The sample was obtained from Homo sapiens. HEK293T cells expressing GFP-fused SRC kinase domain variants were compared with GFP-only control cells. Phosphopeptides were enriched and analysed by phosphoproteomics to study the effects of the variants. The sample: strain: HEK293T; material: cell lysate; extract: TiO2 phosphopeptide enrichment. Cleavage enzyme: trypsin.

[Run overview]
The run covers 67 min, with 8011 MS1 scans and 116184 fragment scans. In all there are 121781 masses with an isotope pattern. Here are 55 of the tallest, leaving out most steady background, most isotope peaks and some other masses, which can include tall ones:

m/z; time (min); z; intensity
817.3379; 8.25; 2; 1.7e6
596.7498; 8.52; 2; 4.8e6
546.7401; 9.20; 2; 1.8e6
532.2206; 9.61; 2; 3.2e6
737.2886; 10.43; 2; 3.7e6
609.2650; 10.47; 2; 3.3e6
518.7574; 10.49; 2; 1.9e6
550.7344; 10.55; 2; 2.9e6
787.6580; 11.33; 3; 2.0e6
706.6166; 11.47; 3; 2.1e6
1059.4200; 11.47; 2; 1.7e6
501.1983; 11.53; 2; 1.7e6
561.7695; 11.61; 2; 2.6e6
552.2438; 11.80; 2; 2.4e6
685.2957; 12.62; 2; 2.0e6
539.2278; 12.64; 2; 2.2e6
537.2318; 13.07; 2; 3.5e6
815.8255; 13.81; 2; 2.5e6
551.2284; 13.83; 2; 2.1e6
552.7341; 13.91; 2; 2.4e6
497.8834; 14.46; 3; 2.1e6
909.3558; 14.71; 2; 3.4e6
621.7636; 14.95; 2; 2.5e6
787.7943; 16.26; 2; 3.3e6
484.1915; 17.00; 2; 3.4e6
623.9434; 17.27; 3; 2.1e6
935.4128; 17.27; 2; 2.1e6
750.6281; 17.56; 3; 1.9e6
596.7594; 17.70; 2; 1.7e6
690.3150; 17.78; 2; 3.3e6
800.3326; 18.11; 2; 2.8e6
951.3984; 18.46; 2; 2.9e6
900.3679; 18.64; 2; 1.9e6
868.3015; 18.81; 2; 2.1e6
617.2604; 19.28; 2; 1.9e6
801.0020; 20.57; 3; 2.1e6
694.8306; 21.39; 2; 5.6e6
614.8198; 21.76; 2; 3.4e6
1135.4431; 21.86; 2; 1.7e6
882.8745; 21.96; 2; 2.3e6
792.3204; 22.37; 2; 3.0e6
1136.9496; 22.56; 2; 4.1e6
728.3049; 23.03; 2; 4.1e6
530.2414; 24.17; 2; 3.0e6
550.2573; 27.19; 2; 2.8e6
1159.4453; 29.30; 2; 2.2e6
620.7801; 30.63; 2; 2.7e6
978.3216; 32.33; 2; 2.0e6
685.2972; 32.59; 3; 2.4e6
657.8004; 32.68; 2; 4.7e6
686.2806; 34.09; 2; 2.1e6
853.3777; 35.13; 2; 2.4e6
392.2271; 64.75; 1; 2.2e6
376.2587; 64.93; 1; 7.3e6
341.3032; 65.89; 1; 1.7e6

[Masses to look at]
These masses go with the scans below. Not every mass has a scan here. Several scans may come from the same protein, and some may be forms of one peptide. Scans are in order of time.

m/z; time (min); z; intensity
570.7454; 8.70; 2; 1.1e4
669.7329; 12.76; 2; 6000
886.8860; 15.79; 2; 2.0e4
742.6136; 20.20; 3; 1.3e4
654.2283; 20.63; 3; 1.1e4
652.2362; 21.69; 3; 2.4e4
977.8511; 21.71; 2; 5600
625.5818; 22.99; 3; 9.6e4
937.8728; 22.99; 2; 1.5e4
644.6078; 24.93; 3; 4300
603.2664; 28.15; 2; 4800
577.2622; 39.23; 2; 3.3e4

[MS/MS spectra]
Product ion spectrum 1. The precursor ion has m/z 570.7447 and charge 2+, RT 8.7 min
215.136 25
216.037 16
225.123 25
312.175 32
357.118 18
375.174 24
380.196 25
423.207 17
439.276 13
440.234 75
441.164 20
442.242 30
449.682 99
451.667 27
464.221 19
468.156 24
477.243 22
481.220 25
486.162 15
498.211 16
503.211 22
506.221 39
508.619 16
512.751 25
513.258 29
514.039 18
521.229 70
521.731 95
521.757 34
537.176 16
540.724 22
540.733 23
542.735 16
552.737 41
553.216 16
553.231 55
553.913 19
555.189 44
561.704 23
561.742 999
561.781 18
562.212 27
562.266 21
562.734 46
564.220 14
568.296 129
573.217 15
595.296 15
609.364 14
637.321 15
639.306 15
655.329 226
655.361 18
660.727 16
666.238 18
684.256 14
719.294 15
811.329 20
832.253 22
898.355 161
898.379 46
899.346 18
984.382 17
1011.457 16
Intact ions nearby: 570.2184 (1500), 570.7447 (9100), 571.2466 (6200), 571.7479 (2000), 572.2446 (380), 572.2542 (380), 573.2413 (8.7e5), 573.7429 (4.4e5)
Proposed sequence: ELY[+79.9663]SQQHR
Assignment confidence: high, 99%
Runners-up: nothing close
Protein: Nuclear receptor coactivator 1 (NCOA1, Q15788)
Identified fragments:
m/z 215.136: a(2)
m/z 225.123: b(2)-18
m/z 312.175: y(2)
m/z 357.118: internal LY[+79.9663]
m/z 423.207: y(3)-17
m/z 440.234: y(3)
m/z 441.164: y(6)-17^2
m/z 449.682: y(6)^2
m/z 468.156: b(3)-18
m/z 486.162: b(3)
m/z 506.221: y(7)^2
m/z 521.757: parent-98^2
m/z 555.189: b(4)-18
m/z 561.742: parent-18^2
m/z 568.296: y(4)
m/z 637.321: y(5)-18
m/z 655.329: y(5)
m/z 898.355: y(6)
m/z 1011.457: y(7)

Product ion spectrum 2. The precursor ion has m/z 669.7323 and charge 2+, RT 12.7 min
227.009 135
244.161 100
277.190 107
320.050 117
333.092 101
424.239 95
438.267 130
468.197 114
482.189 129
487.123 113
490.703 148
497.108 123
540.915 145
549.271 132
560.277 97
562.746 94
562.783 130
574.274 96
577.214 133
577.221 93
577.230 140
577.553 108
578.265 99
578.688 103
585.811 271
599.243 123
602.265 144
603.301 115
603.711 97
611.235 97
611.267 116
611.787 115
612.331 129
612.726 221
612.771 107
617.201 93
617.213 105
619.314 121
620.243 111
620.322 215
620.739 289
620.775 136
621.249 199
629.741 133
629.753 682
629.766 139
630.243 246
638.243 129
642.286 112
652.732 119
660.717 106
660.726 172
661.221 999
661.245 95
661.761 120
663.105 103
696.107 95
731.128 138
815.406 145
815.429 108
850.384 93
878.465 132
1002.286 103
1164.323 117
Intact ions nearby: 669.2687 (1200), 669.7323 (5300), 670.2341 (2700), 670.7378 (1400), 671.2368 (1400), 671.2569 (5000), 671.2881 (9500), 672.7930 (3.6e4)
Proposed sequence: DY[+79.9663]EY[+79.9663]NRYR
Assignment confidence: medium, 65%
Runners-up: DY[+79.9663]EYNRY[+79.9663]R - very low, 20%; other - very low, 15%
Protein: Heterogeneous nuclear ribonucleoprotein U-like protein 2 (HNRNPUL2, Q1KMD3)
Identified fragments under the best match:
m/z 482.189: y(6)-17^2
m/z 487.123: internal EY[+79.9663]N
m/z 490.703: y(6)^2
m/z 603.711: y(7)-17^2
m/z 620.739: parent-98^2
m/z 660.726: parent-18^2
m/z 661.221: parent-17^2
m/z 731.128: b(4)
m/z 1164.323: b(7)

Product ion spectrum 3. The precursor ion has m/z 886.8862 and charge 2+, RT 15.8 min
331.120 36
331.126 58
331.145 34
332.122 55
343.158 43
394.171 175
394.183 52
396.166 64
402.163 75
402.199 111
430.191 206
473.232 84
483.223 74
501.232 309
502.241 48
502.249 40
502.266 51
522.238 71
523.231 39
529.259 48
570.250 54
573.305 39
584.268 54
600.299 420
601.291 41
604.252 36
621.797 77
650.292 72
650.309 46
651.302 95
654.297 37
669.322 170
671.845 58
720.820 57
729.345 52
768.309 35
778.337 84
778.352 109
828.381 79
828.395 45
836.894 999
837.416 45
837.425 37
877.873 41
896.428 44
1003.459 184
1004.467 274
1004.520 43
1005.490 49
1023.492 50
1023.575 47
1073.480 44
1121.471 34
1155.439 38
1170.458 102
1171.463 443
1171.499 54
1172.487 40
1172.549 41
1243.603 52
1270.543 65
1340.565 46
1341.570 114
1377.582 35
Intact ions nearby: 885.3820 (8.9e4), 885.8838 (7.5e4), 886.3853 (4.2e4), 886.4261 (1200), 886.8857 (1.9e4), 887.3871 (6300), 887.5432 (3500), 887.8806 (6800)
Proposed sequence: C[+57.0215]LEVVS[+79.9663]IYY[+79.9663]TLPR
Assignment confidence: medium, 65%
Runners-up: C[+57.0215]LEVVS[+79.9663]IYYT[+79.9663]LPR - very low, 15%; C[+57.0215]LEVVS[+79.9663]IY[+79.9663]YTLPR - very low, 5%
Protein: Exophilin-5 (EXPH5, Q8NEV8)
Identified fragments under the best match:
m/z 502.241: b(4)
m/z 601.291: b(5)
m/z 729.345: y(5)
m/z 768.309: b(6)
m/z 877.873: parent-18^2
m/z 1005.490: y(7)
m/z 1155.439: y(8)-17
m/z 1172.487: y(8)

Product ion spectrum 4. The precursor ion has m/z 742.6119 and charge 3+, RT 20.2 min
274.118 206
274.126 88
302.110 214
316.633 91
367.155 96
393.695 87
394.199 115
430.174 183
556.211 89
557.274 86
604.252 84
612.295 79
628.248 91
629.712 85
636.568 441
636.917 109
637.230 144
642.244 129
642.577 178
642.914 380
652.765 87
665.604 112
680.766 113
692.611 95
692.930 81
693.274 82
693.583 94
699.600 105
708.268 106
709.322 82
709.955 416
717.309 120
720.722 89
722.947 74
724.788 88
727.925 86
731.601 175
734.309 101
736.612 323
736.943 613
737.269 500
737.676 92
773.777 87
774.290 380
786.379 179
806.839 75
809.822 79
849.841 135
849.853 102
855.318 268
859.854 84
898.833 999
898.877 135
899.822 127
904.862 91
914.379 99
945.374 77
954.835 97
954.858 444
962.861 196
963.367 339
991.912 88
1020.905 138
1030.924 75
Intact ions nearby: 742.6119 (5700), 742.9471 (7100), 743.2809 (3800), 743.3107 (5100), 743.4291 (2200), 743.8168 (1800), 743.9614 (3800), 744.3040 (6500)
Proposed sequence: DWQSYY[+79.9663]Y[+79.9663]HHPQDRDR
Assignment confidence: low, 60%
Runners-up: DWQSY[+79.9663]Y[+79.9663]YHHPQDRDR - very low, 20%; DWQSY[+79.9663]YY[+79.9663]HHPQDRDR - very low, 10%
Protein: Heterogeneous nuclear ribonucleoprotein U-like protein 2 (HNRNPUL2, Q1KMD3)
Identified fragments under the best match:
m/z 274.118: a(2)
m/z 302.110: b(2)
m/z 393.695: y(6)^2
m/z 430.174: b(3)
m/z 642.244: y(13)^3
m/z 642.577: y(13)^3 iso1
m/z 642.914: y(13)^3 iso2
m/z 709.955: parent-98^3
m/z 720.722: b(9)^2
m/z 736.612: parent-18^3
m/z 736.943: parent-17^3
m/z 773.777: y(10)^2
m/z 786.379: y(6)
m/z 855.318: y(11)^2
m/z 898.833: y(12)^2
m/z 962.861: y(13)^2
m/z 963.367: y(13)^2 iso1

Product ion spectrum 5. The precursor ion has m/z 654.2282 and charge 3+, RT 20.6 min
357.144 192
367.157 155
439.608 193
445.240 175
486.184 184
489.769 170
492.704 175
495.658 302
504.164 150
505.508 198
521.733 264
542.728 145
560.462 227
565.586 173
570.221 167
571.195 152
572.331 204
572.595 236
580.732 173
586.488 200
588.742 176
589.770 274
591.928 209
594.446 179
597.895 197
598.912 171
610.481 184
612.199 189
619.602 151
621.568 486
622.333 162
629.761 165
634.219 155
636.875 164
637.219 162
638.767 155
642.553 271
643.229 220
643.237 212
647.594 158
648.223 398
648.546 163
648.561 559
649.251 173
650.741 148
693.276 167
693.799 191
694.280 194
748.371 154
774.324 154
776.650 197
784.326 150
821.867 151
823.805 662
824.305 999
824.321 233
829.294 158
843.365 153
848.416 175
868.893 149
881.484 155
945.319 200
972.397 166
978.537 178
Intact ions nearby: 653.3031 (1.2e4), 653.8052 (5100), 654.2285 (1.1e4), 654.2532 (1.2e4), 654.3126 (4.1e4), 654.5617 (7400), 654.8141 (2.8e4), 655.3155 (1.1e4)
Proposed sequence: unknown

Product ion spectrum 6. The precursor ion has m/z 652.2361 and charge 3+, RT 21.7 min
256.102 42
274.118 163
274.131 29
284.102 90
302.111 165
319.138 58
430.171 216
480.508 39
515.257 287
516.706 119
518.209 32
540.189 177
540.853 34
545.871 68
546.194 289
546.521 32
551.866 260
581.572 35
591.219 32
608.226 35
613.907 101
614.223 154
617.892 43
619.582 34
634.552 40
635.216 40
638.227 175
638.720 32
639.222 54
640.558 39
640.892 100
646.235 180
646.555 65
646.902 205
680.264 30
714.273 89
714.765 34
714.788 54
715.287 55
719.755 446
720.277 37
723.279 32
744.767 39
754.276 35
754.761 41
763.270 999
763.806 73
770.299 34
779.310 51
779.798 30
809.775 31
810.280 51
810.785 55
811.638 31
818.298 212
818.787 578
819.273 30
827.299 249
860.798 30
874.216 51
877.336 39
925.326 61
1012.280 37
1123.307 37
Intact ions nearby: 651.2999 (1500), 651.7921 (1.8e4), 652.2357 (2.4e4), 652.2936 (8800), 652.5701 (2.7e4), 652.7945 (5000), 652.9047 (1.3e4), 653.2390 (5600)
Proposed sequence: DWQSYY[+79.9663]Y[+79.9663]HHPQDR
Assignment confidence: high, 98%
Runners-up: nothing close
Protein: Heterogeneous nuclear ribonucleoprotein U-like protein 2 (HNRNPUL2, Q1KMD3)
Identified fragments:
m/z 274.118: a(2)
m/z 284.102: b(2)-18
m/z 302.111: b(2)
m/z 430.171: b(3)
m/z 515.257: y(4)
m/z 516.706: y(7)^2
m/z 551.866: y(11)^3
m/z 619.582: parent-98^3
m/z 638.227: y(8)^2
m/z 646.235: parent-18^3
m/z 646.555: parent-17^3
m/z 680.264: b(5)
m/z 719.755: y(9)^2
m/z 754.276: y(10)-18^2
m/z 754.761: y(10)-17^2
m/z 763.270: y(10)^2
m/z 818.298: y(11)-18^2
m/z 818.787: y(11)-17^2
m/z 827.299: y(11)^2

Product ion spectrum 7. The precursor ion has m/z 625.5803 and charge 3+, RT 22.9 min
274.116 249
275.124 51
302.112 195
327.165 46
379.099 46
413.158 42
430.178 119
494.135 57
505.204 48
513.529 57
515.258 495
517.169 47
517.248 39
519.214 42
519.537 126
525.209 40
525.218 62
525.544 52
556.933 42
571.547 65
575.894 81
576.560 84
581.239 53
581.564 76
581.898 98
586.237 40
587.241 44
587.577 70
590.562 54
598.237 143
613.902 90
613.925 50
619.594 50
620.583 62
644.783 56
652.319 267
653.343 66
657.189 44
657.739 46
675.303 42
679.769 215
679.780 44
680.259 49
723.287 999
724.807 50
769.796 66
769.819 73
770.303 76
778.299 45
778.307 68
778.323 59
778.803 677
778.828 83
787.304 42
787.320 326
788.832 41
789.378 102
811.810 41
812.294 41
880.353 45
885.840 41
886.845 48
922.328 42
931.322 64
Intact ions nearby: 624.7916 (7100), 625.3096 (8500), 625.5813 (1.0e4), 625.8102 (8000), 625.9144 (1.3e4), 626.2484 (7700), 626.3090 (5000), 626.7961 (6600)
Compared with scan 6, this peptide measures about 79.97 Da lighter. Shared peaks include scan 6's b(2), b(3), b(5) and y(4). Shifted by that mass, divided by the ion's charge: that scan's y(8)^2 to 598.237, y(9)^2 to 679.769, y(10)^2 to 723.287, y(11)^2 to 787.320, y(11)^3 to 525.209.
Proposed sequence: DWQSYYY[+79.9663]HHPQDR
Assignment confidence: low, 50%
Runners-up: DWQSYY[+79.9663]YHHPQDR - low, 45%
Protein: Heterogeneous nuclear ribonucleoprotein U-like protein 2 (HNRNPUL2, Q1KMD3)
Identified fragments under the best match:
m/z 274.116: a(2)
m/z 275.124: internal HH
m/z 302.112: b(2)
m/z 430.178: b(3)
m/z 515.258: y(4)
m/z 525.209: y(11)^3
m/z 525.544: y(11)^3 iso1
m/z 587.241: y(12)^3
m/z 587.577: y(12)^3 iso1
m/z 598.237: y(8)^2
m/z 652.319: y(5)
m/z 679.769: y(9)^2
m/z 680.259: b(5)
m/z 723.287: y(10)^2
m/z 778.307: y(11)-18^2
m/z 778.803: y(11)-17^2
m/z 787.320: y(11)^2
m/z 789.378: y(6)
m/z 880.353: y(12)^2

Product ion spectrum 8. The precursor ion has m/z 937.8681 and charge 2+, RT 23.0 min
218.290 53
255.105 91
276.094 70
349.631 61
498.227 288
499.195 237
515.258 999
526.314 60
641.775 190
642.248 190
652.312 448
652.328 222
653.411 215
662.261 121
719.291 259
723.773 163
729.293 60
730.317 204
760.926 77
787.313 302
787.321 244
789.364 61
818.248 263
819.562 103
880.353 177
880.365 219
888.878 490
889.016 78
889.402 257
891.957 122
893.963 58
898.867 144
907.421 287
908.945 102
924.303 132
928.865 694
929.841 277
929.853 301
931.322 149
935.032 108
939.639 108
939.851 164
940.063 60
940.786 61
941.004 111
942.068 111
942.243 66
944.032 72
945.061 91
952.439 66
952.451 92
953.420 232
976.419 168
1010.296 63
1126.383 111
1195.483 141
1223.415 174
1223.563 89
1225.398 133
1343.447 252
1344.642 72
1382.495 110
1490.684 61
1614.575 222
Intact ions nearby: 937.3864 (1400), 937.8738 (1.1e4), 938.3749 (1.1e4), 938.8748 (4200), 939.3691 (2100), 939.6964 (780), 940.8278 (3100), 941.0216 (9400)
Proposed sequence: DWQSYY[+79.9663]YHHPQDR
Assignment confidence: fairly high, 85%
Runners-up: DWQSY[+79.9663]YYHHPQDR - very low, 5%
Protein: Heterogeneous nuclear ribonucleoprotein U-like protein 2 (HNRNPUL2, Q1KMD3)
Identified fragments under the best match:
m/z 498.227: y(4)-17
m/z 499.195: b(4)-18
m/z 515.258: y(4)
m/z 652.312: y(5)
m/z 662.261: b(5)-18
m/z 787.313: y(11)^2
m/z 789.364: y(6)
m/z 880.353: y(12)^2
m/z 888.878: parent-98^2
m/z 928.865: parent-18^2
m/z 952.439: y(7)
m/z 1195.483: y(8)
m/z 1223.415: b(8)
m/z 1343.447: b(9)-17

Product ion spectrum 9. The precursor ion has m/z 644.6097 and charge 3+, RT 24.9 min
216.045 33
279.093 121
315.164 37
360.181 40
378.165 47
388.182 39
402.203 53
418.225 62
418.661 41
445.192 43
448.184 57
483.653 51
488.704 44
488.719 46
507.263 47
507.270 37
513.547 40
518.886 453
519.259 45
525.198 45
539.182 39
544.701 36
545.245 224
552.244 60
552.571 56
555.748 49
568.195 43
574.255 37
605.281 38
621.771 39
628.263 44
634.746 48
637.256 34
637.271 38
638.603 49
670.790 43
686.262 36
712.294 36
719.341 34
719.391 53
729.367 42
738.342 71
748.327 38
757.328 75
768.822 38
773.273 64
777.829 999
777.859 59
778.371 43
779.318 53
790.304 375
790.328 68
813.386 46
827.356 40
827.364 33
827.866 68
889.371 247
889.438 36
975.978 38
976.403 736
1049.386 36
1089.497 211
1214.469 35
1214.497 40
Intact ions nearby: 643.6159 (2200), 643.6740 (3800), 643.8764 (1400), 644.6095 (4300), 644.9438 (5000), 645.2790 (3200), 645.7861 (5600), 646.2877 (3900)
Proposed sequence: DYVPDSY[+79.9663]RHPDAFGGR
Assignment confidence: fairly high, 85%
Runners-up: other - very low, 15%
Protein: Protein PRRC2B (PRRC2B, Q5JSZ5)
Identified fragments:
m/z 279.093: b(2)
m/z 360.181: y(7)^2
m/z 378.165: b(3)
m/z 507.270: y(5)
m/z 518.886: y(13)^3
m/z 628.263: y(10)^2
m/z 638.603: parent-18^3
m/z 719.341: y(7)
m/z 768.822: y(13)-18^2
m/z 777.829: y(13)^2
m/z 827.364: y(14)^2

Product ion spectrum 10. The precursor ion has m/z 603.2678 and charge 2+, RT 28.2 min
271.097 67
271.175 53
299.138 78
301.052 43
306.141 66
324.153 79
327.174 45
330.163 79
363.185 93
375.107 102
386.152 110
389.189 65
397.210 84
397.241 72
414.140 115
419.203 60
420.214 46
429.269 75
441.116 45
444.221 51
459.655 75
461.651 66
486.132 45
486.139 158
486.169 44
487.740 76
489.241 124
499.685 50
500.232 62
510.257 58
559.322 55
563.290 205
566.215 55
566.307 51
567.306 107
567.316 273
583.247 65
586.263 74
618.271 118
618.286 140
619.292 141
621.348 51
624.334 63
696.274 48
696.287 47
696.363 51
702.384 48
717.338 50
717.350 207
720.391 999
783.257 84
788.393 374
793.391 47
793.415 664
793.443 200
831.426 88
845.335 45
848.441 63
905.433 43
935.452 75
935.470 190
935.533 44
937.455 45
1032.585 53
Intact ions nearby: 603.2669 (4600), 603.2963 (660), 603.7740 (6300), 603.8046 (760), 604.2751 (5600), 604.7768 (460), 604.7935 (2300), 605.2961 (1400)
Proposed sequence: Y[+79.9663]GGQPLFSEK
Assignment confidence: fairly high, 90%
Runners-up: nothing close
Protein: Heterogeneous nuclear ribonucleoprotein U-like protein 2 (HNRNPUL2, Q1KMD3)
Identified fragments:
m/z 363.185: y(3)
m/z 486.139: b(4)
m/z 510.257: y(4)
m/z 696.274: b(6)
m/z 702.384: y(6)-18
m/z 720.391: y(6)
m/z 831.426: y(7)-17
m/z 848.441: y(7)

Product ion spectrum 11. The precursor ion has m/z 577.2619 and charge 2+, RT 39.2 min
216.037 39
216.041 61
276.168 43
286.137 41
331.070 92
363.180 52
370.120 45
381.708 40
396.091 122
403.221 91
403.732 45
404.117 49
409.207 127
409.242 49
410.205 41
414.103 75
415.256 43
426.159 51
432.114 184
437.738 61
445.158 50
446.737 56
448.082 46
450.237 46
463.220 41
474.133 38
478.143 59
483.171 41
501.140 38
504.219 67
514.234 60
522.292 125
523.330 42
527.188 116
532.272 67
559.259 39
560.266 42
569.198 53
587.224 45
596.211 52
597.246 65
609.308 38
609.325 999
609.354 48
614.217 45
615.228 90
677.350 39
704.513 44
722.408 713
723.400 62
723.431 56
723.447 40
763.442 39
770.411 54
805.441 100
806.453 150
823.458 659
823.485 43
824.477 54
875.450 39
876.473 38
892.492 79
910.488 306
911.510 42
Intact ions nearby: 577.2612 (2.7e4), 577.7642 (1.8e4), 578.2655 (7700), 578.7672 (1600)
Proposed sequence: Y[+79.9663]STLSLFDK
Assignment confidence: high, 99%
Runners-up: nothing close
Protein: Protein PRRC2B (PRRC2B, Q5JSZ5)
Identified fragments:
m/z 216.041: a(1)
m/z 331.070: b(2)
m/z 404.117: a(3)
m/z 409.207: y(3)
m/z 414.103: b(3)-18
m/z 415.256: internal TLSL
m/z 432.114: b(3)
m/z 463.220: internal SLFD
m/z 522.292: y(4)
m/z 527.188: b(4)-18
m/z 609.325: y(5)
m/z 614.217: b(5)-18
m/z 722.408: y(6)
m/z 805.441: y(7)-18
m/z 823.458: y(7)
m/z 910.488: y(8)

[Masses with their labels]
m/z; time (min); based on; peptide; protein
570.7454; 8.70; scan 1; ELY[+79.9663]SQQHR; NCOA1
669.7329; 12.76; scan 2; DY[+79.9663]EY[+79.9663]NRYR (site uncertain); HNRNPUL2
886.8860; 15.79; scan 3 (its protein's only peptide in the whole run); C[+57.0215]LEVVS[+79.9663]IYY[+79.9663]TLPR (site uncertain); EXPH5 (rests on one peptide)
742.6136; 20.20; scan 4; DWQSYY[+79.9663]Y[+79.9663]HHPQDRDR (site uncertain); HNRNPUL2
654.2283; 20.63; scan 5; unknown; -
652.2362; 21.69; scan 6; DWQSYY[+79.9663]Y[+79.9663]HHPQDR; HNRNPUL2
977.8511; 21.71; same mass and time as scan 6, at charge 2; DWQSYY[+79.9663]Y[+79.9663]HHPQDR; HNRNPUL2
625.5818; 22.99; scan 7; DWQSYYY[+79.9663]HHPQDR (site uncertain); HNRNPUL2
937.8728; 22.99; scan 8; DWQSYY[+79.9663]YHHPQDR (site uncertain); HNRNPUL2
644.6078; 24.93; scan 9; DYVPDSY[+79.9663]RHPDAFGGR; PRRC2B
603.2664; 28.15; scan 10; Y[+79.9663]GGQPLFSEK; HNRNPUL2
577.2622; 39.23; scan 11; Y[+79.9663]STLSLFDK; PRRC2B

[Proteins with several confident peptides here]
- Scans 2, 4, 6, 7, 8 and 10: 4 peptides of Heterogeneous nuclear ribonucleoprotein U-like protein 2 (HNRNPUL2, Q1KMD3). These scans cover residues 264-273, 705-712 and 721-735 of its 747 residues.
- Scans 9 and 11: 2 peptides of Protein PRRC2B (PRRC2B, Q5JSZ5). These scans cover residues 18-26 and 1254-1269 of its 2229 residues.